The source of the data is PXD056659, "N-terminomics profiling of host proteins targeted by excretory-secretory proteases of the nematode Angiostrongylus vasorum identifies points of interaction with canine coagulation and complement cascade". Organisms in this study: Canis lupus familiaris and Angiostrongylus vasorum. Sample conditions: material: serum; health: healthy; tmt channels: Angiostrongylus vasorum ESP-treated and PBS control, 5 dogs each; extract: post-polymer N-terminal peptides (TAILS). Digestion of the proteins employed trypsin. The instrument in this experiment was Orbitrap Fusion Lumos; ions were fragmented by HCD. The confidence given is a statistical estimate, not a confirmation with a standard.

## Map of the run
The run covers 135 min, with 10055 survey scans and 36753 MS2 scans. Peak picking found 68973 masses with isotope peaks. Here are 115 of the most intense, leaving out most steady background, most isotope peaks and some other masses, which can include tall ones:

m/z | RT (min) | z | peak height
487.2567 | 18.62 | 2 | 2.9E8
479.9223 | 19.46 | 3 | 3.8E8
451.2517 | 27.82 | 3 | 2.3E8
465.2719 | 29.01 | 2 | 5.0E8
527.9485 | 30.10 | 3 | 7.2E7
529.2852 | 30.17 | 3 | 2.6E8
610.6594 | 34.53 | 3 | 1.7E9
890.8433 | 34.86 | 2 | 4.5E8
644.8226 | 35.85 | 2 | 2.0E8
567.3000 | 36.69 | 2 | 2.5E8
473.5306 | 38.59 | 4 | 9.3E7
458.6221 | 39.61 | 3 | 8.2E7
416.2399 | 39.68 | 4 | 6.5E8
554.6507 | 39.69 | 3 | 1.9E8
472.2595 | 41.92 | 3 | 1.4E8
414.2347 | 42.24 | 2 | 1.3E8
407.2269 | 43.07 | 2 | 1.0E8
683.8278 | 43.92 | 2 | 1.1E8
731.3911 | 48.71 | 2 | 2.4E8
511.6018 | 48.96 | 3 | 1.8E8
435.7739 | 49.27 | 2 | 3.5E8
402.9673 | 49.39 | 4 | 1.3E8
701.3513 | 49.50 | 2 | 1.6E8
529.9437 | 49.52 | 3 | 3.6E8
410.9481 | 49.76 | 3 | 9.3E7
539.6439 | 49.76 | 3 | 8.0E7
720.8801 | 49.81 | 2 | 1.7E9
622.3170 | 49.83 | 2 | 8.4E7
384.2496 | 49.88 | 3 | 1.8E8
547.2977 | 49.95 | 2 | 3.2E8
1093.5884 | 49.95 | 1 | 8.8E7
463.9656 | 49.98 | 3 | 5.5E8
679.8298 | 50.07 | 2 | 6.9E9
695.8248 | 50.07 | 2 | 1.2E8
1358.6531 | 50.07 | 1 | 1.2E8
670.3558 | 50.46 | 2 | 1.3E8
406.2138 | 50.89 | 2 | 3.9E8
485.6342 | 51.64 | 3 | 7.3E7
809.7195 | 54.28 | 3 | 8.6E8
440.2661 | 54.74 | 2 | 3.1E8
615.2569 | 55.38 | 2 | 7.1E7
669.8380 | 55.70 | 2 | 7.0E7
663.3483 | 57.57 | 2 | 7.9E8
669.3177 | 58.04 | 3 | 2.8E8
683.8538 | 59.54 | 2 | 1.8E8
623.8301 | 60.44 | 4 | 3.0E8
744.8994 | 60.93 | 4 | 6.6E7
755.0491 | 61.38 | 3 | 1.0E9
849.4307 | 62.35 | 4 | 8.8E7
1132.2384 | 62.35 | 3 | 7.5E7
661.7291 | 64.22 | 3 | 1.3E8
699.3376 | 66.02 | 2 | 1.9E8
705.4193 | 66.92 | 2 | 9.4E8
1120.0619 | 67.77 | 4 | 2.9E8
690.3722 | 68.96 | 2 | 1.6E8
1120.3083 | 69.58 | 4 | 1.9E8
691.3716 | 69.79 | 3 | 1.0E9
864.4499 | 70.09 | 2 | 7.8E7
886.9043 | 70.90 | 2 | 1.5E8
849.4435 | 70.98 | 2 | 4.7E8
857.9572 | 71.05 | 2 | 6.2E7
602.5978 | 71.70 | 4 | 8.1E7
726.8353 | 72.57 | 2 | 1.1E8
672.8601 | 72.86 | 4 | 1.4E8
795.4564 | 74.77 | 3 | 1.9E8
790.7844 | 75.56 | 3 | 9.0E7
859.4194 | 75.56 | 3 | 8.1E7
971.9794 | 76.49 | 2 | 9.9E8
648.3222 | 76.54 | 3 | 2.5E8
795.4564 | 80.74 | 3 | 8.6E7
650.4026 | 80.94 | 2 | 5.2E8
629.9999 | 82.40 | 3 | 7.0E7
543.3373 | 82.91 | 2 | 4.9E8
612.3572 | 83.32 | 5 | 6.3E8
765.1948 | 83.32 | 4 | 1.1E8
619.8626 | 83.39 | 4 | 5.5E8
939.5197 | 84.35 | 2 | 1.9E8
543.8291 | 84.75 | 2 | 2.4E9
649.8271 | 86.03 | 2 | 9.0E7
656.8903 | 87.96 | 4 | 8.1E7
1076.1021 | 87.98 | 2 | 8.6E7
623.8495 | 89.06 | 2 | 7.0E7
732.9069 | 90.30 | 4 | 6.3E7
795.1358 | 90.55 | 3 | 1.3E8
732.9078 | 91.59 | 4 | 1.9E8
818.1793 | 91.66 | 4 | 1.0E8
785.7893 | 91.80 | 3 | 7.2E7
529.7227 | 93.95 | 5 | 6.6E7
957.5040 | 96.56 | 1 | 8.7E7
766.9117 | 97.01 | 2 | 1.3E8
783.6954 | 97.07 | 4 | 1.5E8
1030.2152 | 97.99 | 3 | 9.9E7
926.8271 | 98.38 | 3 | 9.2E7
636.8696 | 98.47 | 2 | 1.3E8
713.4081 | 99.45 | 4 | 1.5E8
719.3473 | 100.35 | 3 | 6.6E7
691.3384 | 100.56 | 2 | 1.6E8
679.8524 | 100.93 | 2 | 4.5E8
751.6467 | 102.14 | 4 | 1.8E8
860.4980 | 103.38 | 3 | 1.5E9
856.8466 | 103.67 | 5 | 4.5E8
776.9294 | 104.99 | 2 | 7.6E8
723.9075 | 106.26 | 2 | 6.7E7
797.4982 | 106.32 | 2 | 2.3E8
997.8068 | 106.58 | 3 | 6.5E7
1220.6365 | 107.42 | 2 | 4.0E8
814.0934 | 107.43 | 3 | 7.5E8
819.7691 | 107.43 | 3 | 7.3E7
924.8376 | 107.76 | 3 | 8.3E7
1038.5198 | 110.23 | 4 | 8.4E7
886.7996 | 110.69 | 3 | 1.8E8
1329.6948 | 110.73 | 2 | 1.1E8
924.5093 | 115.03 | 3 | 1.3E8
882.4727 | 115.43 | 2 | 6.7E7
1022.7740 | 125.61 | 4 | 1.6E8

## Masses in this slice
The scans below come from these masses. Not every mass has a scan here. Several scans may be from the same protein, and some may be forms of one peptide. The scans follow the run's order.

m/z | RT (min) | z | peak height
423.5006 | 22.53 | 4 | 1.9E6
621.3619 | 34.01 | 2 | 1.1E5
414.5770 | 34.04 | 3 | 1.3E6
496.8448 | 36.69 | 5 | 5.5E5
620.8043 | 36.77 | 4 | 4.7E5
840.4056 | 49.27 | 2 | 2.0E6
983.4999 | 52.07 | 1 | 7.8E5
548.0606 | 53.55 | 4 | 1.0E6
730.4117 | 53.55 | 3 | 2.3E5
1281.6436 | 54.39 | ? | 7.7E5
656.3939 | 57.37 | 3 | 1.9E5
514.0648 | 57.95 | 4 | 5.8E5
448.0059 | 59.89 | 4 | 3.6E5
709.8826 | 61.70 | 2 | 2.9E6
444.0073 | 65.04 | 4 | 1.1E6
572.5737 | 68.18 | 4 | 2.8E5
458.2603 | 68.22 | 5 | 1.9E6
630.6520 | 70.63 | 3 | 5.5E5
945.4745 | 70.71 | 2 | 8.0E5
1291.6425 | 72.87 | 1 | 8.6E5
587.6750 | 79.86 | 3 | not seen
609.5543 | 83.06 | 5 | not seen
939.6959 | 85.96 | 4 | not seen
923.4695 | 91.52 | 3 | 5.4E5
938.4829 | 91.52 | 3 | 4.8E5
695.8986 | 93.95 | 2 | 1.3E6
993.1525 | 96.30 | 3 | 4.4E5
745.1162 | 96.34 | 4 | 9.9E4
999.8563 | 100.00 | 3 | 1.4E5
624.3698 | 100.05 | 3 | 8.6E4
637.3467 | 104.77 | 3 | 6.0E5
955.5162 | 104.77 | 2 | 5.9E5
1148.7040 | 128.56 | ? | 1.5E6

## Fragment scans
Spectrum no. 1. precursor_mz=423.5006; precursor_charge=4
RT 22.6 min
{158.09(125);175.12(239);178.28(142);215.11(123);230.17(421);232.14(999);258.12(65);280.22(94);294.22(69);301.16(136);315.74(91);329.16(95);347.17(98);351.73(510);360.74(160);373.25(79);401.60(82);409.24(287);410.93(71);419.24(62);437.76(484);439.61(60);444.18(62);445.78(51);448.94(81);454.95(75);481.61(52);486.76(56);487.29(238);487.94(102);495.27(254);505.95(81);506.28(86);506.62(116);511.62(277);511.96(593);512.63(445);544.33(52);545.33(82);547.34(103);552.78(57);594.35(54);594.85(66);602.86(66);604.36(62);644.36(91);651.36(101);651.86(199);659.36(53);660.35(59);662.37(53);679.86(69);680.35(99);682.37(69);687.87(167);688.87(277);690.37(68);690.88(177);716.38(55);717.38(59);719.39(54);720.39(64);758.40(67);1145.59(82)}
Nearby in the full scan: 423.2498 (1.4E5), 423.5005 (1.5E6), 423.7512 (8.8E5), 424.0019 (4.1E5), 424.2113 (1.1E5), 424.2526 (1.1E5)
Ions assigned: y(1)-NH3 at 158.09; y(1) at 175.12; y(2)-NH3 at 215.11; cleaved tag at 230.17; y(2) at 232.14; b(1)(2+) at 294.22; y(3)-H2O at 329.16; y(3) at 347.17; b(2)(2+) at 351.73; b(5)(3+) at 410.93; prec-NH3(4+) at 419.24; y(4)-NH3 at 444.18; b(6)(3+) at 448.94; y(7)-NH3(2+) at 486.76; b(7)(3+) at 487.29; y(7)(2+) at 495.27; y(8)(2+) at 552.78; internal-DNGK(tmt) at 644.36
Assignment: (tmt)-K(tmt)DNGK(tmt)NN(deam)GR
Probability: 0.60
Close rivals: (tmt)-K(tmt)DN(deam)GK(tmt)NNGR (0.40)
The fragments leave the site open.
Source protein: Thiol proteinase inhibitor (A0A8C0SVC3, Canis lupus)

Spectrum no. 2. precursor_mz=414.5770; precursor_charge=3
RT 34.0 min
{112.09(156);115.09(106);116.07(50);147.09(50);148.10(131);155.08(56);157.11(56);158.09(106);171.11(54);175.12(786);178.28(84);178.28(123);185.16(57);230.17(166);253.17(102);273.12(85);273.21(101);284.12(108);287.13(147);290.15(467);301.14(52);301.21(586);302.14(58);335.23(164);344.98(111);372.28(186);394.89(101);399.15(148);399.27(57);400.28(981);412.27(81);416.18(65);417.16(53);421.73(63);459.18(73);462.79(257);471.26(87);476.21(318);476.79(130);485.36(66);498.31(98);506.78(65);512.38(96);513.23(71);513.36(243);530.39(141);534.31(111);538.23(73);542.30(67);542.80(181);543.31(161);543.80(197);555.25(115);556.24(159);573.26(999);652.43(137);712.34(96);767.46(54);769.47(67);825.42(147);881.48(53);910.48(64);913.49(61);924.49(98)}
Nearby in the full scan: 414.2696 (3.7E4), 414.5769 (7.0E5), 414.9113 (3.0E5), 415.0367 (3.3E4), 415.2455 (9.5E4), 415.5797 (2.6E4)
Ions assigned: imm(R-NH3) at 112.09; internal-PG at 155.08; y(1)-H2O at 157.11; y(1)-NH3 at 158.09; y(1) at 175.12; cleaved tag at 230.17; y(2)-NH3 at 273.12; a(1) at 273.21; internal-PGE at 284.12; y(5)(2+) at 287.13; y(2) at 290.15; b(1) at 301.21; b(4)(2+) at 335.23; a(2) at 372.28; internal-PGED at 399.15; b(2) at 400.28; b(6)(2+) at 412.27; y(7)(2+) at 421.73; y(4)-NH3 at 459.18; y(8)(2+) at 471.26; y(4) at 476.21; b(7)(2+) at 476.79; a(3) at 485.36; b(3) at 513.36; b(8)(2+) at 534.31; y(5)-H2O at 555.25; y(5)-NH3 at 556.24; y(5) at 573.26; b(4)-NH3 at 652.43; y(6)-NH3 at 712.34; y(7)-NH3 at 825.42; y(8)-NH3 at 924.49
Assignment: (tmt)-AVIRPGEDR
Probability: 0.99
Source protein: Arginine esterase (P09582, Canis lupus)

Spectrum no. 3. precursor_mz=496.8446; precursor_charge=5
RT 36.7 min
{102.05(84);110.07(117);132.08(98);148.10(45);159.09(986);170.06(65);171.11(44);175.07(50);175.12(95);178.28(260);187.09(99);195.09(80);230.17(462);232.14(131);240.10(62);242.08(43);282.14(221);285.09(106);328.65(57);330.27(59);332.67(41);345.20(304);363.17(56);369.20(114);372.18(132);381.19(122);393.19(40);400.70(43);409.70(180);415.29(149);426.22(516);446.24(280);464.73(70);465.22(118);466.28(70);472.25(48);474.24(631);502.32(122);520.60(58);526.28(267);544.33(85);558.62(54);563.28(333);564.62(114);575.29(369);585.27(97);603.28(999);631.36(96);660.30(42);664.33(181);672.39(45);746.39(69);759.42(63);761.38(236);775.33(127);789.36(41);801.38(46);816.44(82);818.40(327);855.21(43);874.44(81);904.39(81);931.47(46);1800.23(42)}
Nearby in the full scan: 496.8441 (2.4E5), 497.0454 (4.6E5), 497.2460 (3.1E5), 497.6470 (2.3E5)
Ions assigned: imm(E) at 102.05; imm(H) at 110.07; imm(W) at 159.09; y(1) at 175.12; internal-HG at 195.09; cleaved tag at 230.17; y(2) at 232.14; y(5)(2+) at 282.14; y(6)(2+) at 332.67; b(1) at 345.20; y(3) at 369.20; y(7)(2+) at 381.19; internal-GPTH at 393.19; y(8)-H2O(2+) at 400.70; y(8)(2+) at 409.70; internal-GK(tmt) at 415.29; y(4) at 426.22; a(2) at 446.24; y(9)-H2O(2+) at 464.73; y(9)-NH3(2+) at 465.22; b(2) at 474.24; internal-SGK(tmt) at 502.32; y(13)(3+) at 526.28; internal-GK(tmt)E at 544.33; y(5) at 563.28; y(14)(3+) at 564.62; a(3) at 575.29; b(3)-H2O at 585.27; b(3) at 603.28; internal-SGK(tmt)E at 631.36; y(6) at 664.33; internal-GK(tmt)EQ at 672.39; y(7) at 761.38; b(4) at 789.36; y(8)-NH3 at 801.38; y(8) at 818.40; b(5) at 904.39
Assignment: (tmt)-DEEWDSGK(tmt)EQGPTHGHGR
Probability: 0.99
Source protein: Thiol proteinase inhibitor (A0A8C0SVC3, Canis lupus)

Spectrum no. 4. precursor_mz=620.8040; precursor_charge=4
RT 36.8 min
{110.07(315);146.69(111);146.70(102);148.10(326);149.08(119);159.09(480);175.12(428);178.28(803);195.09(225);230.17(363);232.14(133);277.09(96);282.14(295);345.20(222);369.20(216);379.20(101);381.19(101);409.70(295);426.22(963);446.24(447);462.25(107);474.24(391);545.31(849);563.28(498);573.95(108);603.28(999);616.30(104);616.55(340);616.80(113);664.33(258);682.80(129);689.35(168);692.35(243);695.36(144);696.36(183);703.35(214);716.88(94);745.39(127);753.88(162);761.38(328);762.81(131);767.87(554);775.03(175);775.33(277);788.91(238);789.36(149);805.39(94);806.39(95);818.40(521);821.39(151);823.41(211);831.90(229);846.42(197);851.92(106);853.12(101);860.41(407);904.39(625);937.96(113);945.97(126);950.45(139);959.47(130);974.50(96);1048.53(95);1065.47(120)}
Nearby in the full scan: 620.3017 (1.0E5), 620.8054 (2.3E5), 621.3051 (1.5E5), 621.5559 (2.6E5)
Same neutral mass as scan 3, at another charge and at about the same time. Shared peaks include that scan's y(4), y(5), y(5)(2+), y(6), y(7), y(7)(2+), y(8) and y(8)(2+).
Ions assigned: imm(H) at 110.07; imm(W) at 159.09; y(1) at 175.12; internal-HG at 195.09; cleaved tag at 230.17; y(2) at 232.14; y(5)(2+) at 282.14; b(1) at 345.20; y(3) at 369.20; y(7)(2+) at 381.19; y(8)(2+) at 409.70; y(4) at 426.22; a(2) at 446.24; b(2) at 474.24; y(5) at 563.28; b(3) at 603.28; prec-H2O(4+) at 616.30; prec-NH3(4+) at 616.55; prec-NH3(4+) 13C at 616.80; y(6) at 664.33; b(8)(2+) at 703.35; y(11)(2+) at 716.88; y(12)(2+) at 745.39; y(7) at 761.38; b(9)(2+) at 767.87; y(13)(2+) at 788.91; b(4) at 789.36; y(8) at 818.40; b(10)(2+) at 831.90; y(14)(2+) at 846.42; b(11)(2+) at 860.41; b(5) at 904.39; b(13)-H2O(2+) at 950.45; b(13)(2+) at 959.47
Assignment: (tmt)-DEEWDSGK(tmt)EQGPTHGHGR
Probability: 0.99
Source protein: Thiol proteinase inhibitor (A0A8C0SVC3, Canis lupus)

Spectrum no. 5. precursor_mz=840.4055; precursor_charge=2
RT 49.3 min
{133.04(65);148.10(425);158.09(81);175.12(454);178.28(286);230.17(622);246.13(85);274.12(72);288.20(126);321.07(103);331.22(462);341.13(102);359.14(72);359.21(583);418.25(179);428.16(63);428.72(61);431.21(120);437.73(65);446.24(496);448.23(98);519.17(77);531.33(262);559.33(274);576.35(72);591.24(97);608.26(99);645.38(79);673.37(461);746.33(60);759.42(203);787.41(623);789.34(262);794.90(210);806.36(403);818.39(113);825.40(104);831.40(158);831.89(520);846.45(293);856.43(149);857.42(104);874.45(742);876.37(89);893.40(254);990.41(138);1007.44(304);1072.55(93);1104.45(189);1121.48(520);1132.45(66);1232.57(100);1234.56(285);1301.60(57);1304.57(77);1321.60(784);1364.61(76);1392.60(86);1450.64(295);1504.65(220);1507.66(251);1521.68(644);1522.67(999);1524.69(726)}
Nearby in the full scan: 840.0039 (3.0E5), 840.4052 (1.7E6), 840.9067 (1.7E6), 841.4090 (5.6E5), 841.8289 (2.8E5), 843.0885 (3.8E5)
Ions assigned: imm(C(cam)) at 133.04; y(1)-NH3 at 158.09; y(1) at 175.12; cleaved tag at 230.17; internal-C(cam)L-CO at 246.13; internal-C(cam)L at 274.12; y(2) at 288.20; internal-C(cam)C(cam) at 321.07; a(1) at 331.22; internal-PTC(cam)-H2O at 341.13; internal-PTC(cam) at 359.14; b(1) at 359.21; a(2) at 418.25; y(3)-NH3 at 431.21; b(2) at 446.24; y(3) at 448.23; internal-PTC(cam)C(cam) at 519.17; a(3) at 531.33; b(3) at 559.33; y(4)-NH3 at 591.24; y(4) at 608.26; a(4) at 645.38; b(4) at 673.37; a(5) at 759.42; b(5) at 787.41; y(6)-NH3 at 789.34; y(6) at 806.36; prec-H2O(2+) at 831.40; prec-NH3(2+) at 831.89; a(6) at 846.45; b(6)-H2O at 856.43; b(6)-NH3 at 857.42; b(6) at 874.45; y(7)-NH3 at 876.37; y(7) at 893.40; y(8)-NH3 at 990.41; y(8) at 1007.44; b(8) at 1072.55; y(9)-NH3 at 1104.45; y(9) at 1121.48; b(9) at 1232.57; y(10) at 1234.56; y(11)-NH3 at 1304.57; y(11) at 1321.60; a(10) at 1364.61; b(10) at 1392.60
Assignment: (tmt)-ESLNNSPTC(cam)C(cam)LR
Probability: 0.99
Source protein: C-C motif chemokine (CCL16, A0A8I3N166, Canis lupus)

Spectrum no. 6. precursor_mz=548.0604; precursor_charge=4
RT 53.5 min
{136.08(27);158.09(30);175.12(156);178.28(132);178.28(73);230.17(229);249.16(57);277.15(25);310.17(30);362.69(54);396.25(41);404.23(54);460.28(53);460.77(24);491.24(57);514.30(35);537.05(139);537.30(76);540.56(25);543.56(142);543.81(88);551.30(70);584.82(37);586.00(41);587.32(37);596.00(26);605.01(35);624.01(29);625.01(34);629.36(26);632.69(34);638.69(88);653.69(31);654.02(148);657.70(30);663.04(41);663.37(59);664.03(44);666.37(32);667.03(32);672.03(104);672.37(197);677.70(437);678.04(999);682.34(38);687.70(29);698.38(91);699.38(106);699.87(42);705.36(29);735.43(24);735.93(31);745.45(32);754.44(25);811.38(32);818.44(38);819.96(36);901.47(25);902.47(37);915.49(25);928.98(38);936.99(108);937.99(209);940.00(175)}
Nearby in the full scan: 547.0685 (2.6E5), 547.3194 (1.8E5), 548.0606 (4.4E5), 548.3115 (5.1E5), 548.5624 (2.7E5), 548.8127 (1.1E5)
Ions assigned: y(1)-NH3 at 158.09; y(1) at 175.12; cleaved tag at 230.17; y(5)(2+) at 396.25; b(2) at 404.23; y(8)(3+) at 460.28; y(6)(2+) at 460.77; prec-H2O(4+) at 543.56; prec-NH3(4+) at 543.81; b(3) at 551.30; b(6)(2+) at 584.82; b(9)(3+) at 586.00; y(11)(3+) at 596.00; b(10)(3+) at 605.01; y(12)(3+) at 625.01; b(11)(3+) at 638.69; b(12)(3+) at 672.37; b(4) at 682.34; b(8)(2+) at 699.87; y(9)-H2O(2+) at 745.45; y(9)(2+) at 754.44; b(5) at 811.38; y(10)(2+) at 819.96
Assignment: (tmt)-SSFMEK(tmt)TEK(tmt)GTTR
Probability: 0.99
Source protein: a variant or close relative of Thiol proteinase inhibitor (A0A8C0SVC3, Canis lupus)

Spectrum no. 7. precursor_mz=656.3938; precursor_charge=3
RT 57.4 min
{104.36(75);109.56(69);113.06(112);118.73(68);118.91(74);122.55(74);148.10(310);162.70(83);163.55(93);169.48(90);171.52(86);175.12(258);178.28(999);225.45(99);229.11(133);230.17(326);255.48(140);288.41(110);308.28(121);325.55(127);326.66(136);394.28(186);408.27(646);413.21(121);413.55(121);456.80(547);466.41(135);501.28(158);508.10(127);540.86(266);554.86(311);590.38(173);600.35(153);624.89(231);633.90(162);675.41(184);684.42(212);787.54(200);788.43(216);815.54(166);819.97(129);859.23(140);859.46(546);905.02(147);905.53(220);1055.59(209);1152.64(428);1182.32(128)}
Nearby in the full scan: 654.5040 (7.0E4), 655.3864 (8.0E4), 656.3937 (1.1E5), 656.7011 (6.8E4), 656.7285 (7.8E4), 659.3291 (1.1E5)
Ions assigned: y(1) at 175.12; cleaved tag at 230.17; b(3)(2+) at 408.27; y(4)-NH3 at 413.21; b(4)(2+) at 456.80; y(5) at 501.28; b(6)(2+) at 554.86; b(7)(2+) at 590.38; y(6) at 600.35; b(8)-H2O(2+) at 624.89; b(8)(2+) at 633.90; b(9)-H2O(2+) at 675.41; b(9)(2+) at 684.42; a(3) at 787.54; y(8) at 788.43; b(3) at 815.54; y(14)(2+) at 819.97; y(9) at 859.46; y(11) at 1055.59; y(12) at 1152.64
Assignment: (tmt)-VK(tmt)EPPVASTVAPASR
Probability: 0.99
Source protein: Serpin family A member 5 (A0A8C0N618, Canis lupus)

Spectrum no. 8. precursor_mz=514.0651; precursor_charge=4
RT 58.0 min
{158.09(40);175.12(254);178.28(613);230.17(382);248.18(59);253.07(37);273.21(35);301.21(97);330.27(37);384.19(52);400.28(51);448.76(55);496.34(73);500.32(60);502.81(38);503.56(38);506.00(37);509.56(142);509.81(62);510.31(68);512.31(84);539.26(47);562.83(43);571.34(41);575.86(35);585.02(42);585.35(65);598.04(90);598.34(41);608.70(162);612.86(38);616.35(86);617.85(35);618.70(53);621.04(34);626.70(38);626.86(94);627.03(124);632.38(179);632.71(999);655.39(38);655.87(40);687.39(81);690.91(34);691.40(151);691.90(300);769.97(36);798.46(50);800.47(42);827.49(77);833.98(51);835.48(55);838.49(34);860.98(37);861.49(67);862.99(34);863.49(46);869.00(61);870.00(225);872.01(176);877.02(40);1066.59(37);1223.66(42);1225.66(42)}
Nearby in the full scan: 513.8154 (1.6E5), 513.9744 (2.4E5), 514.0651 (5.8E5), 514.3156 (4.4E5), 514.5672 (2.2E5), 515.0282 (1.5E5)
Ions assigned: y(1)-NH3 at 158.09; y(1) at 175.12; cleaved tag at 230.17; a(1) at 273.21; b(1) at 301.21; b(2) at 400.28; y(5)(2+) at 448.76; prec-H2O(4+) at 509.56; prec-NH3(4+) at 509.81; y(4) at 539.26; y(11)(3+) at 585.02; y(11)(3+) 13C at 585.35; b(10)(3+) at 598.04; b(4)-H2O at 598.34; b(4) at 616.35; b(5) at 687.39; y(9)(2+) at 769.97; b(6) at 800.47; y(10)(2+) at 827.49; y(11)(2+) at 877.02
Assignment: (tmt)-AVDTALK(tmt)K(tmt)YNSR
Probability: 0.99
Source protein: Thiol proteinase inhibitor (A0A8C0SVC3, Canis lupus)

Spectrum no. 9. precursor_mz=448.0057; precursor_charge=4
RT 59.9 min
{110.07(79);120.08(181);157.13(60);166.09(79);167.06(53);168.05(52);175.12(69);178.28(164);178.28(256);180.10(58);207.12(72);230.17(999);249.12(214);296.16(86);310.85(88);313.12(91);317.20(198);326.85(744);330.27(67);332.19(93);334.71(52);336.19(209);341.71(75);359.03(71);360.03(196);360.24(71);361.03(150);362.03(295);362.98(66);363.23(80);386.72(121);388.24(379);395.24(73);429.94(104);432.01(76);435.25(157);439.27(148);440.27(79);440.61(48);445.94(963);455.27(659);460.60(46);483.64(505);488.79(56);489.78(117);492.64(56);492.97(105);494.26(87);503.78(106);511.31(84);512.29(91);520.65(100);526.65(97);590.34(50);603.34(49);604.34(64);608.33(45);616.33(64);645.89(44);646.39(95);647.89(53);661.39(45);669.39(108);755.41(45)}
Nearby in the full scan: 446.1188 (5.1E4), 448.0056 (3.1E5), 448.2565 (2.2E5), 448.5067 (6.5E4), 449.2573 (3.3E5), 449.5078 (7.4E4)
Ions assigned: imm(H) at 110.07; imm(F) at 120.08; y(1) at 166.09; cleaved tag at 230.17; y(2)-CH4SO at 249.12; y(2) at 313.12; b(1) at 317.20; b(7)(3+) at 336.19; a(2) at 360.24; b(5)(2+) at 386.72; b(2) at 388.24; prec-CH4SO(4+) at 432.01; b(6)(2+) at 435.25; b(8)(3+) at 455.27; b(9)(3+) at 492.97; b(7)(2+) at 503.78; b(4) at 616.33; b(5)-NH3 at 755.41
Assignment: (tmt)-SAPMRPHK(tmt)IM(ox)F
Probability: 0.99
Source protein: Serpin family A member 5 (A0A8C0N618, Canis lupus)

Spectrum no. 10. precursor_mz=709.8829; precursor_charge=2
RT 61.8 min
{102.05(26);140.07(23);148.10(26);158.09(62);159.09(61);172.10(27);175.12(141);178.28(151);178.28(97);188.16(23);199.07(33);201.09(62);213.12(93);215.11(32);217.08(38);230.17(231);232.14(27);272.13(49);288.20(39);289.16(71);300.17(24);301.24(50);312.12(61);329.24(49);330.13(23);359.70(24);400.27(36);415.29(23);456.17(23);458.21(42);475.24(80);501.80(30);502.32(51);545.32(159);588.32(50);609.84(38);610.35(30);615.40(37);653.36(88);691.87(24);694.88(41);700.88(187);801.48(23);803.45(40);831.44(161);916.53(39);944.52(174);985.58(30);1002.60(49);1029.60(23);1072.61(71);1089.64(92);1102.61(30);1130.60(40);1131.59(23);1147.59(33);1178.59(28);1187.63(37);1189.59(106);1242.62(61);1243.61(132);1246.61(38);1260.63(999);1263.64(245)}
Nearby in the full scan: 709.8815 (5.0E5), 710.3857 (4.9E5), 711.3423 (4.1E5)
Ions assigned: imm(E) at 102.05; y(1)-NH3 at 158.09; imm(W) at 159.09; y(1) at 175.12; b(2) at 201.09; y(2)-NH3 at 215.11; cleaved tag at 230.17; y(2) at 232.14; y(3)-NH3 at 272.13; y(3) at 289.16; b(3)-H2O at 312.12; b(3) at 330.13; b(5)-H2O at 456.17; y(4)-NH3 at 458.21; y(4) at 475.24; y(7)(2+) at 501.80; internal-SGK(tmt) at 502.32; y(8)(2+) at 545.32; y(5) at 588.32; y(9)(2+) at 609.84; internal-SGK(tmt)L at 615.40; y(10)(2+) at 653.36; prec-H2O(2+) at 700.88; a(6) at 803.45; b(6) at 831.44; a(7) at 916.53; b(7) at 944.52; y(7)-NH3 at 985.58; y(7) at 1002.60; y(8)-NH3 at 1072.61; y(8) at 1089.64; a(8) at 1102.61; b(8) at 1130.60; b(9) at 1187.63
Assignment: (ac)-ASESGK(tmt)LWGGR
Probability: 0.99
Source protein: Argininosuccinate lyase (ASL, A0A8C0QEX8, Canis lupus)

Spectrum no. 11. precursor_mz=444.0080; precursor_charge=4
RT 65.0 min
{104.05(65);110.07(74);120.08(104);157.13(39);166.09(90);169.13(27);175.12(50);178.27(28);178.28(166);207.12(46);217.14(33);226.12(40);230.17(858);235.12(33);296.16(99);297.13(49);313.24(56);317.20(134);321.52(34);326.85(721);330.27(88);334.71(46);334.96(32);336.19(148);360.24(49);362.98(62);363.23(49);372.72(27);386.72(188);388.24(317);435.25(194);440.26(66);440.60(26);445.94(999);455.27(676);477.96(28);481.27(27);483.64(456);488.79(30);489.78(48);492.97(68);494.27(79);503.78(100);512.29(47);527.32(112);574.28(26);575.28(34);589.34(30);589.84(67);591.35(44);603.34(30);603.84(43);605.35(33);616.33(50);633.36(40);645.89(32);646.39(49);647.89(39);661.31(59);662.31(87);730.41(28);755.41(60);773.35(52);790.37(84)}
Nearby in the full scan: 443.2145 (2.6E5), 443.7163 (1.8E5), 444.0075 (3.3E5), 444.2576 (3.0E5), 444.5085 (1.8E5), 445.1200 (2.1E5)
Relative to scan 9, the neutral mass is about 15.99 Da lighter. The peaks in common include scan 9's b(4), b(5)(2+), b(6)(2+), b(7)(2+), b(7)(3+), b(8)(3+), b(9)(3+) and y(1). Shifted by that mass: scan 9's y(2) to 297.13.
Ions assigned: imm(M) at 104.05; imm(H) at 110.07; imm(F) at 120.08; y(1) at 166.09; cleaved tag at 230.17; y(2) at 297.13; b(1) at 317.20; b(7)(3+) at 336.19; a(2) at 360.24; b(5)(2+) at 386.72; b(2) at 388.24; b(6)(2+) at 435.25; b(8)(3+) at 455.27; b(9)(3+) at 492.97; b(7)(2+) at 503.78; b(4) at 616.33; b(5)-NH3 at 755.41
Assignment: (tmt)-SAPMRPHK(tmt)IMF
Probability: 0.99
Source protein: Serpin family A member 5 (A0A8C0N618, Canis lupus)

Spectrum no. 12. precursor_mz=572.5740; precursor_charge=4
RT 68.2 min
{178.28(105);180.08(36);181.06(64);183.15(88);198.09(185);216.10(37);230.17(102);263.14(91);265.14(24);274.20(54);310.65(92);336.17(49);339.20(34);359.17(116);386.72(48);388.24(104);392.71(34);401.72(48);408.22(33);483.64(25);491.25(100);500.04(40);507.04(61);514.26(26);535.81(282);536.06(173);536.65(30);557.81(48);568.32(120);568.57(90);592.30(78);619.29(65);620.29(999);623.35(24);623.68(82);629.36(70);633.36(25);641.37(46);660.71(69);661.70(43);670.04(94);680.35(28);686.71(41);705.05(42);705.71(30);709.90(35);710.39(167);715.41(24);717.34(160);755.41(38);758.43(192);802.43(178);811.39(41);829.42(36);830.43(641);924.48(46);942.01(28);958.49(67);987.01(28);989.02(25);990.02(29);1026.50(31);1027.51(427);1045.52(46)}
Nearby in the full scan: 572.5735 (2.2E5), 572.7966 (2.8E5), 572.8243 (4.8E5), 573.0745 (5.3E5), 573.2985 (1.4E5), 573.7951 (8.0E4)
Relative to scan 11, the neutral mass is about 514.26 Da heavier. Recurring here: scan 11's b(2) and b(5)(2+). Moved by the same mass: that scan's y(1) to 680.35 (y(5) here), y(2) to 811.39 (y(6) here).
Ions assigned: cleaved tag at 230.17; y(2) at 263.14; b(5)(2+) at 386.72; b(2) at 388.24; b(10)(3+) at 536.65; prec-NH3(4+) at 568.32; prec-NH3(4+) 13C at 568.57; b(12)(3+) at 623.68; y(8)(2+) at 641.37; y(5) at 680.35; y(9)(2+) at 709.90; b(5)-NH3 at 755.41; y(10)(2+) at 758.43; y(6) at 811.39; y(7) at 924.48; y(13)-NH3(2+) at 942.01
Assignment: (tmt)-SAPMRPHK(tmt)IMFNRPF
Probability: 0.90
Source protein: Serpin family A member 5 (A0A8C0N618, Canis lupus)

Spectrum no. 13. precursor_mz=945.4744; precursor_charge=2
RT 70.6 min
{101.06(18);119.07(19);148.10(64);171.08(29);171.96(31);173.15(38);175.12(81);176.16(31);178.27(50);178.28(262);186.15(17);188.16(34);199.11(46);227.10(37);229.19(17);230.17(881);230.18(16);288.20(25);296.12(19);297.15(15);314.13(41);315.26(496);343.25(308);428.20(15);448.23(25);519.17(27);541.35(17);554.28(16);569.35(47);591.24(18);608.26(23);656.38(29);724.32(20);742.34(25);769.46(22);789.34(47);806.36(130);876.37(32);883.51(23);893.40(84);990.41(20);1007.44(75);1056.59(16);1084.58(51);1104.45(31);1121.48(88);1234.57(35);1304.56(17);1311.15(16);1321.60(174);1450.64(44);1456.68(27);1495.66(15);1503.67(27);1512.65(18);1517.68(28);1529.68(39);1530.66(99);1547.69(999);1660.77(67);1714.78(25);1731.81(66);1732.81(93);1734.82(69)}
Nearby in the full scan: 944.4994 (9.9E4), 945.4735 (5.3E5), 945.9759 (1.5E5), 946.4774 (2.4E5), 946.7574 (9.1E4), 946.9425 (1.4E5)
Relative to scan 5, this peptide measures about 210.14 Da heavier. Shared peaks include scan 5's y(3), y(4), y(6), y(7), y(8), y(9), y(10) and y(11). Moved by the same mass: scan 5's b(1) to 569.35 (b(3) here), b(2) to 656.38 (b(4) here), b(3) to 769.46 (b(5) here), b(4) to 883.51 (b(6) here), b(6) to 1084.58 (b(8) here).
Ions assigned: y(1) at 175.12; internal-PT at 199.11; internal-PE at 227.10; cleaved tag at 230.17; y(2) at 288.20; internal-PES-H2O at 296.12; internal-PES at 314.13; a(1) at 315.26; b(1) at 343.25; y(3) at 448.23; internal-PTC(cam)C(cam) at 519.17; a(3) at 541.35; b(3) at 569.35; y(4)-NH3 at 591.24; y(4) at 608.26; b(4) at 656.38; b(5) at 769.46; y(6)-NH3 at 789.34; y(6) at 806.36; y(7)-NH3 at 876.37; b(6) at 883.51; y(7) at 893.40; y(8)-NH3 at 990.41; y(8) at 1007.44; a(8) at 1056.59; b(8) at 1084.58; y(9)-NH3 at 1104.45; y(9) at 1121.48; y(10) at 1234.57; y(11)-NH3 at 1304.56; y(11) at 1321.60; y(12) at 1450.64; y(13)-H2O at 1529.68; y(13)-NH3 at 1530.66; y(13) at 1547.69
Assignment: (tmt)-IPESLNNSPTC(cam)C(cam)LR
Probability: 0.99
Source protein: C-C motif chemokine (CCL16, A0A8I3N166, Canis lupus)

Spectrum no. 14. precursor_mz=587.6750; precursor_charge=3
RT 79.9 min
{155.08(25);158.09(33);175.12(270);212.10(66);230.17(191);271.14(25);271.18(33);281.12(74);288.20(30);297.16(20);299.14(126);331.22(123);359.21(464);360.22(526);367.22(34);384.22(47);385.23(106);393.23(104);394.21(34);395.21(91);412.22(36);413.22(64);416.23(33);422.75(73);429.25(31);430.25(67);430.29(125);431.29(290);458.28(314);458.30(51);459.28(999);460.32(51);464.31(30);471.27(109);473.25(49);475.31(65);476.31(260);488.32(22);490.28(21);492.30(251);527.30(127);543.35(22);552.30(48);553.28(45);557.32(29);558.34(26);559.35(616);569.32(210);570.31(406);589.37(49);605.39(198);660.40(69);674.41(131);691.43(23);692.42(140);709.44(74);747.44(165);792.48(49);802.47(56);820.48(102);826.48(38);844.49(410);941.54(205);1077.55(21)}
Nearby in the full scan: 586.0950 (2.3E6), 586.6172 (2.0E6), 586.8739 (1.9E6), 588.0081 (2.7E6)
Ions assigned: y(1)-NH3 at 158.09; y(1) at 175.12; cleaved tag at 230.17; y(2)-NH3 at 271.18; y(2) at 288.20; b(1) at 393.23; y(8)(2+) at 422.75; a(2) at 464.31; y(9)(2+) at 471.27; y(4) at 488.32; b(2) at 492.30; y(11)-NH3(2+) at 570.31; y(5) at 589.37; b(3) at 605.39; y(6) at 660.40; b(4)-H2O at 674.41; b(4) at 692.42; y(7) at 747.44; a(5) at 792.48; b(5)-H2O at 802.47; b(5) at 820.48; y(8)-H2O at 826.48; y(8) at 844.49; y(9) at 941.54
Assignment: (tmt)-YVLSQPPSATVTLR
Probability: 0.99
Source protein: Ig-like domain-containing protein (A0A8C0P237, Canis lupus)

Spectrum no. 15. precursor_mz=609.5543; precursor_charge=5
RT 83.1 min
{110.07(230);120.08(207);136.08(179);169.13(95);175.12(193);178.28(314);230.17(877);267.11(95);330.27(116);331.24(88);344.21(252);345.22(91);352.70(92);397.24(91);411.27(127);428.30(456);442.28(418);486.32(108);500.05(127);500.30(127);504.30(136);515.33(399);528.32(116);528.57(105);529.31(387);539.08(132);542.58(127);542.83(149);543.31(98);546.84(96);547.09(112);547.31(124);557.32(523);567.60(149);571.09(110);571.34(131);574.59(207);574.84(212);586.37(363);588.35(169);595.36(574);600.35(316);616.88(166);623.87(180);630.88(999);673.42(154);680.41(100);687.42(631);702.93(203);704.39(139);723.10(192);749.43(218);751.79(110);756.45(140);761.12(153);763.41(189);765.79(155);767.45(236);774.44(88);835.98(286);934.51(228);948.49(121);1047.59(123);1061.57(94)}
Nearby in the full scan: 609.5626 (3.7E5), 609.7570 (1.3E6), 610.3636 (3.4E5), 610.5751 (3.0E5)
Ions assigned: imm(H) at 110.07; imm(F) at 120.08; imm(Y) at 136.08; y(1) at 175.12; cleaved tag at 230.17; b(1) at 344.21; y(3) at 345.22; y(4) at 442.28; y(5) at 529.31; b(3) at 557.32; b(6)(2+) at 595.36; y(6) at 600.35; b(7)(2+) at 630.88; b(8)(2+) at 680.41; b(4) at 704.39; b(14)(3+) at 761.12; y(7) at 763.41; y(12)(2+) at 774.44; y(9) at 948.49; y(10) at 1061.57
Assignment: (tmt)-NVNFQK(tmt)AVHEK(tmt)LGQYASPVAR
Probability: 0.75

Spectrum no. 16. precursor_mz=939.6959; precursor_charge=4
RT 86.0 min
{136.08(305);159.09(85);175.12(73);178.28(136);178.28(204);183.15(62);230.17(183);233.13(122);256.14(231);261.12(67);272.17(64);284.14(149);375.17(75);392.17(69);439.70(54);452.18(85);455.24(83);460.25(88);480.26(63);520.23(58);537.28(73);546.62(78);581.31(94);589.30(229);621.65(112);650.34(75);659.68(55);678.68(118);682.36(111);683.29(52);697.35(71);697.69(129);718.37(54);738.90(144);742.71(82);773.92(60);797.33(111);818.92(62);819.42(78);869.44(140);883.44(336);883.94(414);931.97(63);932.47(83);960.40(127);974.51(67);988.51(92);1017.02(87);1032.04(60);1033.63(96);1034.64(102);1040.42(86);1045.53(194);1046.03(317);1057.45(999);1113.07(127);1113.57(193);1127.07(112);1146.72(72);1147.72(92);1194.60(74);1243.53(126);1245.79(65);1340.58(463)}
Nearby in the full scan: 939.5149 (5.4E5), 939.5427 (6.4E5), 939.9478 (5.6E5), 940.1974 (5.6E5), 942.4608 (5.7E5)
Ions assigned: imm(Y) at 136.08; imm(W) at 159.09; y(1) at 175.12; cleaved tag at 230.17; internal-YP-CO at 233.13; internal-PW-CO at 256.14; internal-YP at 261.12; internal-PW at 284.14; internal-PYN at 375.17; y(3) at 392.17; b(5)(2+) at 439.70; b(7)(3+) at 455.24; b(2) at 480.26; y(4) at 520.23; b(3) at 581.31; b(10)(3+) at 589.30; b(11)(3+) at 621.65; b(7)(2+) at 682.36; y(5) at 683.29; b(14)(3+) at 697.35; b(14)(3+) 13C at 697.69; b(4) at 718.37; b(8)(2+) at 738.90; y(6) at 797.33; b(9)(2+) at 818.92; b(9)(2+) 13C at 819.42; b(10)(2+) at 883.44; b(10)(2+) 13C at 883.94; b(11)(2+) at 931.97; b(11)(2+) 13C at 932.47; y(7) at 960.40; b(12)(2+) at 988.51; b(13)(2+) at 1017.02; y(8)-NH3 at 1040.42; b(14)(2+) at 1045.53; b(14)(2+) 13C at 1046.03; y(8) at 1057.45; b(15)(2+) at 1127.07; y(9) at 1243.53; y(10) at 1340.58
Assignment: (tmt)-SYTHC(cam)QK(tmt)IC(cam)EPLGGYYPWPYNYQGC(cam)R
Probability: 0.99
Source protein: Leukocyte cell-derived chemotaxin 1 (CNMD, A0A8C0NL63, Canis lupus)

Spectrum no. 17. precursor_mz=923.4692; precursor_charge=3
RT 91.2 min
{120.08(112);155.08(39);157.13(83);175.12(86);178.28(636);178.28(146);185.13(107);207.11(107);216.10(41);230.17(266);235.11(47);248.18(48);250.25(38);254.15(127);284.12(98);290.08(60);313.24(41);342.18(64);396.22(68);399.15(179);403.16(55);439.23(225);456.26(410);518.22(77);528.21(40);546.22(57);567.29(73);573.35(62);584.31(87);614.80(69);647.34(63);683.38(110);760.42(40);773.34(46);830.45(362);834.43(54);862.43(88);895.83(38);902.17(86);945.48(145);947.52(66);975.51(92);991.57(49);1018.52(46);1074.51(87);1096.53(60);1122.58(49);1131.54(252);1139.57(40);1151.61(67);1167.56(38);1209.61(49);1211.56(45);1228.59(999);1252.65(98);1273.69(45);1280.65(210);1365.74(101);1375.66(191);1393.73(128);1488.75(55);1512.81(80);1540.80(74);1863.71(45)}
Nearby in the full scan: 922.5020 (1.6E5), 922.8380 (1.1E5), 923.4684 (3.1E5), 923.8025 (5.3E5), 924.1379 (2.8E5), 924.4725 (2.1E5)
Ions assigned: imm(F) at 120.08; internal-PG at 155.08; a(2) at 157.13; y(1) at 175.12; b(2) at 185.13; internal-SF-CO at 207.11; internal-SQ at 216.10; cleaved tag at 230.17; internal-SF at 235.11; b(3)-H2O at 254.15; internal-PGE at 284.12; internal-C(cam)E at 290.08; y(3)-NH3 at 342.18; internal-PGED at 399.15; internal-C(cam)EL at 403.16; y(4)-NH3 at 439.23; y(4) at 456.26; internal-PGEDF at 546.22; y(5)-NH3 at 567.29; internal-SQK(tmt) at 573.35; y(5) at 584.31; y(11)(2+) at 614.80; internal-K(tmt)C(cam)E at 647.34; y(6) at 683.38; internal-K(tmt)C(cam)EL at 760.42; y(7) at 830.45; y(8) at 945.48; b(7) at 991.57; y(9) at 1074.51; y(10) at 1131.54; b(8) at 1151.61; y(11)-NH3 at 1211.56; y(11) at 1228.59; a(9) at 1252.65; b(9) at 1280.65; a(10) at 1365.74; y(12) at 1375.66; b(10) at 1393.73; y(13) at 1488.75; a(11) at 1512.81; b(11) at 1540.80
Assignment: IASFSQK(tmt)C(cam)ELFPGEDFVQPPSR
Probability: 0.99
Source protein: Thiol proteinase inhibitor (A0A8C0SVC3, Canis lupus)

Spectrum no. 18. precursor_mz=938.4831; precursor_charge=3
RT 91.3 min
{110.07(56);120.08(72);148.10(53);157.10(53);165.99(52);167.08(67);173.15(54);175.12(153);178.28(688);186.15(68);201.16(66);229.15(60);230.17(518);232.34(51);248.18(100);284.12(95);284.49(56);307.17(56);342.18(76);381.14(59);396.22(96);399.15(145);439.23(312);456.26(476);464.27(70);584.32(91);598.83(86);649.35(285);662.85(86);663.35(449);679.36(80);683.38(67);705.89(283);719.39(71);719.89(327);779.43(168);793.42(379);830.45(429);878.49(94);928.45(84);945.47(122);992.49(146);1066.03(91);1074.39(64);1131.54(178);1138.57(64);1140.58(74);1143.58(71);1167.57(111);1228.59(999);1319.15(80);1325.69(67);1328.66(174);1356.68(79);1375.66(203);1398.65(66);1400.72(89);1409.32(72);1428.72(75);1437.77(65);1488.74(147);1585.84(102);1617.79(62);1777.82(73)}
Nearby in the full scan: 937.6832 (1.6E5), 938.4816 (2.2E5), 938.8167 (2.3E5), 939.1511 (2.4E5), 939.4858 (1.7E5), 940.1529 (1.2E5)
Compared with scan 17, this peptide measures about 45.04 Da heavier. The peaks in common include scan 17's y(5), y(6), y(7), y(8), y(10), y(11), y(12) and y(13). Moved by the same mass: scan 17's b(9) to 1325.69 (b(7) here), b(11) to 1585.84 (b(9) here).
Ions assigned: imm(F) at 120.08; y(1) at 175.12; cleaved tag at 230.17; internal-PGE at 284.12; y(3)-NH3 at 342.18; internal-PGED at 399.15; y(4)-NH3 at 439.23; y(4) at 456.26; b(2) at 464.27; y(5) at 584.32; b(6)(2+) at 598.83; b(7)(2+) at 663.35; b(4) at 679.36; y(6) at 683.38; b(8)(2+) at 719.89; b(9)(2+) at 793.42; y(7) at 830.45; y(8)-NH3 at 928.45; y(8) at 945.47; b(13)(2+) at 992.49; b(14)(2+) at 1066.03; y(10) at 1131.54; y(11) at 1228.59; b(7) at 1325.69; y(12) at 1375.66; y(13) at 1488.74; b(9) at 1585.84; y(14) at 1617.79; y(15) at 1777.82
Assignment: (tmt)-SFSQK(tmt)C(cam)ELFPGEDFVQPPSR
Probability: 0.99
Source protein: Thiol proteinase inhibitor (A0A8C0SVC3, Canis lupus)

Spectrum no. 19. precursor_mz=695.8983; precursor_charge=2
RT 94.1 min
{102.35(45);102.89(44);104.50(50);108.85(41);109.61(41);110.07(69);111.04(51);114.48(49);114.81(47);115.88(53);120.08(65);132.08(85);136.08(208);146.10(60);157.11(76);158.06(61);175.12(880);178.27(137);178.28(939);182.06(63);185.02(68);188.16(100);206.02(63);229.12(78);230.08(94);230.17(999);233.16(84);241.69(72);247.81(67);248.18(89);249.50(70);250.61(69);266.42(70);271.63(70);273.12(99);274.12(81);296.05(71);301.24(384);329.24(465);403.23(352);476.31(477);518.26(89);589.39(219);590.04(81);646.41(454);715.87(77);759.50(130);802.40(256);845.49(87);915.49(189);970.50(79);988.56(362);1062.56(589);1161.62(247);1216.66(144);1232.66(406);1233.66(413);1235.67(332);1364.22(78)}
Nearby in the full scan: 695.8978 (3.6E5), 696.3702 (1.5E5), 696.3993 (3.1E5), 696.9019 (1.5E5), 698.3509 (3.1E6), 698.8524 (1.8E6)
Ions assigned: imm(F) at 120.08; y(1)-H2O at 157.11; y(1) at 175.12; internal-DL at 229.12; internal-ND at 230.08; cleaved tag at 230.17; y(2)-NH3 at 273.12; a(1) at 301.24; b(1) at 329.24; y(3) at 403.23; b(2) at 476.31; y(4) at 518.26; b(3) at 589.39; b(4) at 646.41; b(5) at 759.50; y(7) at 802.40; y(8) at 915.49; b(7) at 988.56; y(9) at 1062.56
Assignment: (tmt)-VFIGINDLDR
Probability: 0.99
Source protein: Collectin-11 (A0A8C0NWL8, Canis lupus)

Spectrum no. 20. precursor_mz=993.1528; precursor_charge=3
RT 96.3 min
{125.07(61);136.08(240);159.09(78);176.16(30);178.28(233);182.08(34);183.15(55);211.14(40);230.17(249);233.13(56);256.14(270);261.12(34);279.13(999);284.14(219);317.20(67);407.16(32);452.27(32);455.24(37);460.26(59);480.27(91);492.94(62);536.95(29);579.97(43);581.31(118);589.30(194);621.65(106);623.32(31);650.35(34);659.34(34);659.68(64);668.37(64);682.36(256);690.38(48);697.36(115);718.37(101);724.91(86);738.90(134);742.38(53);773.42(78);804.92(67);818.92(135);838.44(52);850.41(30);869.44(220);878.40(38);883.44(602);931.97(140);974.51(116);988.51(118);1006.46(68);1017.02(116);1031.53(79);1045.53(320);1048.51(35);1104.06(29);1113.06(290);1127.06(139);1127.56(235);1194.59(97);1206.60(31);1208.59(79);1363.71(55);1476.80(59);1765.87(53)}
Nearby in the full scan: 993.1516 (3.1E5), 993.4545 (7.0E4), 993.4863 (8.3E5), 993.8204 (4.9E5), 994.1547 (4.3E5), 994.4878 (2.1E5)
Relative to scan 16, this peptide measures about 778.32 Da lighter. Recurring here: scan 16's b(8)(2+), b(9)(2+), b(10)(2+), b(11)(2+), b(12)(2+), b(13)(2+), b(14)(2+) and b(15)(2+). Moved by the same mass: that scan's y(7) to 182.08 (y(1) here), y(8) to 279.13 (y(2) here).
Ions assigned: imm(Y) at 136.08; imm(W) at 159.09; y(1) at 182.08; internal-PL-CO at 183.15; internal-PL at 211.14; cleaved tag at 230.17; internal-PW-CO at 256.14; y(2)-H2O at 261.12; y(2) at 279.13; internal-PW at 284.14; b(1) at 317.20; a(2) at 452.27; b(2) at 480.27; b(3) at 581.31; b(7)(2+) at 682.36; a(4) at 690.38; b(4) at 718.37; b(8)(2+) at 738.90; b(9)(2+) at 818.92; a(5) at 850.41; b(5) at 878.40; b(10)(2+) at 883.44; b(11)(2+) at 931.97; b(12)(2+) at 988.51; b(6) at 1006.46; b(13)(2+) at 1017.02; b(14)(2+) at 1045.53; b(15)(2+) at 1127.06; b(15)(2+) 13C at 1127.56; b(16)(2+) at 1208.59; b(7) at 1363.71; b(8) at 1476.80; b(10) at 1765.87
Assignment: (tmt)-SYTHC(cam)QK(tmt)IC(cam)EPLGGYYPWPY
Probability: 0.99
Source protein: Leukocyte cell-derived chemotaxin 1 (CNMD, A0A8C0NL63, Canis lupus)

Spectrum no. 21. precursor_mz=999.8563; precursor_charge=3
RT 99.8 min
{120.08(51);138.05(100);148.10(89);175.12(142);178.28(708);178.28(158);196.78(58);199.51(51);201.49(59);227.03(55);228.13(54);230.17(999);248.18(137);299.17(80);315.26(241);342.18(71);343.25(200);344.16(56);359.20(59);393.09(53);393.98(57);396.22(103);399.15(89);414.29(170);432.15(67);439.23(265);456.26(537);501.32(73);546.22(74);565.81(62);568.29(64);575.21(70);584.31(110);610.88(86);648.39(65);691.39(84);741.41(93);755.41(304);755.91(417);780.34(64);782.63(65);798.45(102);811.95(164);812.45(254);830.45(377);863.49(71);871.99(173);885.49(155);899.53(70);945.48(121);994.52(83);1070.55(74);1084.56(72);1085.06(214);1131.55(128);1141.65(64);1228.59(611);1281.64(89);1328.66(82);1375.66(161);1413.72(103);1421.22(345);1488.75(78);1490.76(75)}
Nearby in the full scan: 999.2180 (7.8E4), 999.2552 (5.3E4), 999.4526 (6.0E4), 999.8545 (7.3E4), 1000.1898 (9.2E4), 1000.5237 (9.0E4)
Against scan 17, this peptide measures about 229.16 Da heavier. Recurring here: scan 17's y(4), y(5), y(7), y(8), y(10), y(11), y(12) and y(13). Shifted by that mass: scan 17's b(2) to 414.29.
Ions assigned: imm(F) at 120.08; y(1) at 175.12; internal-VQ at 228.13; cleaved tag at 230.17; a(1) at 315.26; y(3)-NH3 at 342.18; b(1) at 343.25; y(3) at 359.20; internal-PGED at 399.15; b(2) at 414.29; y(4)-NH3 at 439.23; y(4) at 456.26; b(3) at 501.32; internal-PGEDF at 546.22; y(5) at 584.31; b(7)(2+) at 610.88; b(4) at 648.39; b(9)(2+) at 755.41; b(9)(2+) 13C at 755.91; b(10)(2+) at 811.95; b(10)(2+) 13C at 812.45; y(7) at 830.45; b(6) at 863.49; b(11)(2+) at 885.49; y(8) at 945.48; b(15)(2+) at 1084.56; y(10) at 1131.55; y(11) at 1228.59; y(12) at 1375.66; y(13) at 1488.75
Assignment: (tmt)-IASFSQK(tmt)C(cam)ELFPGEDFVQPPSR
Probability: 0.99
Source protein: Thiol proteinase inhibitor (A0A8C0SVC3, Canis lupus)

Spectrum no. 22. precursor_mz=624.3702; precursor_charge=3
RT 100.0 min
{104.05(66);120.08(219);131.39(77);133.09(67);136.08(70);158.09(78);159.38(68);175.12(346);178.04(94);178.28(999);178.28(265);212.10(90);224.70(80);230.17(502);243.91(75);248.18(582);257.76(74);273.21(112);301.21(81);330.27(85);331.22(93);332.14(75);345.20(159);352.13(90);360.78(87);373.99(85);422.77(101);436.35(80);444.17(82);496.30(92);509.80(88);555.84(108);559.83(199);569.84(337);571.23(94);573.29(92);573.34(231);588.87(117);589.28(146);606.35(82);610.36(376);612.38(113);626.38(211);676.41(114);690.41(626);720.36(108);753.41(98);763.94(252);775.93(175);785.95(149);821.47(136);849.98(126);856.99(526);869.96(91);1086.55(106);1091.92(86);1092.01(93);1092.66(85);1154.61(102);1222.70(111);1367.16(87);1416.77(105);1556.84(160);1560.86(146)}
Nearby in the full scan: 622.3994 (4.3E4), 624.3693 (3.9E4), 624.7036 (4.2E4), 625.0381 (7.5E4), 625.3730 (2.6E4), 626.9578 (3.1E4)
Ions assigned: imm(F) at 120.08; y(1)-NH3 at 158.09; y(1) at 175.12; cleaved tag at 230.17; a(1) at 273.21; b(1) at 301.21; b(4)(2+) at 422.77; b(5)(2+) at 496.30; b(6)(2+) at 569.84; b(7)(2+) at 626.38; b(8)(2+) at 690.41; b(9)(2+) at 763.94; y(11)(2+) at 785.95
Assignment: (tmt)-AGEK(tmt)FFIQFVAR
Probability: 0.99
Source protein: Thiol proteinase inhibitor (A0A8C0SVC3, Canis lupus)

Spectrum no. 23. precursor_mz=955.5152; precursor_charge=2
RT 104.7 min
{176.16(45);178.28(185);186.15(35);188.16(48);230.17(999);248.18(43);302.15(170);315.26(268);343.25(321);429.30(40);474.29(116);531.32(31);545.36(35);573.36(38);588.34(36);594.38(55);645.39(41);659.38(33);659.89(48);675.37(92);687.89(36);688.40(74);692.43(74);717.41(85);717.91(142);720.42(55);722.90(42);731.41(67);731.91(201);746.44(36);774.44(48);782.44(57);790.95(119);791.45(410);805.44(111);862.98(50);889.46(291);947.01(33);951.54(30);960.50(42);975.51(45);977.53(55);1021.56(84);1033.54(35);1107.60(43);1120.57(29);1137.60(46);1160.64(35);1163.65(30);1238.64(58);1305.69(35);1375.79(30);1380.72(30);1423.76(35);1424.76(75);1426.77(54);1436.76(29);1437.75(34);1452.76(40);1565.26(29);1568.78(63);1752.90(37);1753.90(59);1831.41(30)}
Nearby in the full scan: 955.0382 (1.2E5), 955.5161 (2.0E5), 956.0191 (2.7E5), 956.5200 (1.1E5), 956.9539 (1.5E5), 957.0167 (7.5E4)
Ions assigned: cleaved tag at 230.17; y(2) at 302.15; a(1) at 315.26; b(1) at 343.25; b(2) at 474.29; b(3) at 531.32; internal-AK(tmt)GS at 573.36; b(4) at 588.34; b(9)(2+) at 659.38; b(9)(2+) 13C at 659.89; b(5) at 675.37; b(10)(2+) at 687.89; b(11)(2+) at 731.41; a(6) at 746.44; b(6) at 774.44; b(7) at 889.46; prec-NH3(2+) at 947.01; b(8) at 960.50; y(7) at 1021.56
Assignment: (tmt)-IMGGSVDAK(tmt)GSFPW
Probability: 0.99
Source protein: Haptoglobin (HP, P19006, Canis lupus)

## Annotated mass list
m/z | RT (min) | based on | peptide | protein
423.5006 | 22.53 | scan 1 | (tmt)-K(tmt)DNGK(tmt)NN(deam)GR (site uncertain) | Thiol proteinase inhibitor (A0A8C0SVC3)
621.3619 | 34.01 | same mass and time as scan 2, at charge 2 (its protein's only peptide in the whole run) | (tmt)-AVIRPGEDR | Arginine esterase (P09582) (rests on one peptide)
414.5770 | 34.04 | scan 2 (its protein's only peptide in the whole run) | (tmt)-AVIRPGEDR | Arginine esterase (P09582) (rests on one peptide)
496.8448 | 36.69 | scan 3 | (tmt)-DEEWDSGK(tmt)EQGPTHGHGR | Thiol proteinase inhibitor (A0A8C0SVC3)
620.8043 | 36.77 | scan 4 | (tmt)-DEEWDSGK(tmt)EQGPTHGHGR | Thiol proteinase inhibitor (A0A8C0SVC3)
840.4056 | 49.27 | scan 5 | (tmt)-ESLNNSPTC(cam)C(cam)LR | CCL16
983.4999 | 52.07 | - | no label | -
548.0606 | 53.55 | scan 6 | (tmt)-SSFMEK(tmt)TEK(tmt)GTTR | a variant or close relative of Thiol proteinase inhibitor (A0A8C0SVC3)
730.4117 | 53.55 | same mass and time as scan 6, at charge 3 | (tmt)-SSFMEK(tmt)TEK(tmt)GTTR | a variant or close relative of Thiol proteinase inhibitor (A0A8C0SVC3)
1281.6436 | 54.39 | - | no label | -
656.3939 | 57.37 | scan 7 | (tmt)-VK(tmt)EPPVASTVAPASR | Serpin family A member 5 (A0A8C0N618)
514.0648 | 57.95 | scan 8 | (tmt)-AVDTALK(tmt)K(tmt)YNSR | Thiol proteinase inhibitor (A0A8C0SVC3)
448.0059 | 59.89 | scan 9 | (tmt)-SAPMRPHK(tmt)IM(ox)F | Serpin family A member 5 (A0A8C0N618)
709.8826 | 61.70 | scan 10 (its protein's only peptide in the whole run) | (ac)-ASESGK(tmt)LWGGR | ASL (rests on one peptide)
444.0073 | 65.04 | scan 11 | (tmt)-SAPMRPHK(tmt)IMF | Serpin family A member 5 (A0A8C0N618)
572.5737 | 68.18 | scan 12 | (tmt)-SAPMRPHK(tmt)IMFNRPF | Serpin family A member 5 (A0A8C0N618)
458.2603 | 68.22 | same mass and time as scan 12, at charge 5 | (tmt)-SAPMRPHK(tmt)IMFNRPF | Serpin family A member 5 (A0A8C0N618)
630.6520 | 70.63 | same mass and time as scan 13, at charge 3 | (tmt)-IPESLNNSPTC(cam)C(cam)LR | CCL16
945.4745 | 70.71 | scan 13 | (tmt)-IPESLNNSPTC(cam)C(cam)LR | CCL16
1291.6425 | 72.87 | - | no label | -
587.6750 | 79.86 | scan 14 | (tmt)-YVLSQPPSATVTLR | Ig-like domain-containing protein (A0A8C0P237)
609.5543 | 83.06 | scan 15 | (tmt)-NVNFQK(tmt)AVHEK(tmt)LGQYASPVAR (uncertain) | -
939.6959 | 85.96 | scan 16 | (tmt)-SYTHC(cam)QK(tmt)IC(cam)EPLGGYYPWPYNYQGC(cam)R | CNMD
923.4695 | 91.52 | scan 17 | IASFSQK(tmt)C(cam)ELFPGEDFVQPPSR | Thiol proteinase inhibitor (A0A8C0SVC3)
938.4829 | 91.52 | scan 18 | (tmt)-SFSQK(tmt)C(cam)ELFPGEDFVQPPSR | Thiol proteinase inhibitor (A0A8C0SVC3)
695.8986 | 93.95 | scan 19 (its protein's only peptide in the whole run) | (tmt)-VFIGINDLDR | Collectin-11 (A0A8C0NWL8) (rests on one peptide)
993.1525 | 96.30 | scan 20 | (tmt)-SYTHC(cam)QK(tmt)IC(cam)EPLGGYYPWPY | CNMD
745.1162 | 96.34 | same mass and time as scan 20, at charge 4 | (tmt)-SYTHC(cam)QK(tmt)IC(cam)EPLGGYYPWPY | CNMD
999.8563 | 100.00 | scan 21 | (tmt)-IASFSQK(tmt)C(cam)ELFPGEDFVQPPSR | Thiol proteinase inhibitor (A0A8C0SVC3)
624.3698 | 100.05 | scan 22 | (tmt)-AGEK(tmt)FFIQFVAR | Thiol proteinase inhibitor (A0A8C0SVC3)
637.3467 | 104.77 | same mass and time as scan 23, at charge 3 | (tmt)-IMGGSVDAK(tmt)GSFPW | HP
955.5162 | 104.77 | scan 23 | (tmt)-IMGGSVDAK(tmt)GSFPW | HP
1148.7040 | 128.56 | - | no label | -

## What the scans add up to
- Scans 1, 3, 4, 6, 8, 17, 18, 21 and 22: 7 peptides of Thiol proteinase inhibitor (A0A8C0SVC3, Canis lupus) or of its close relatives.
- Scans 5 and 13: 2 peptides of C-C motif chemokine (CCL16, A0A8I3N166, Canis lupus). These scans cover residues 54-67 of its 136 residues.
- Scans 7, 9, 11 and 12: 3 peptides of Serpin family A member 5 (A0A8C0N618, Canis lupus). These scans cover residues 133-147 and 475-489 of its 509 residues.
- Scans 16 and 20: 2 peptides of Leukocyte cell-derived chemotaxin 1 (CNMD, A0A8C0NL63, Canis lupus). These scans cover residues 289-314 of its 334 residues.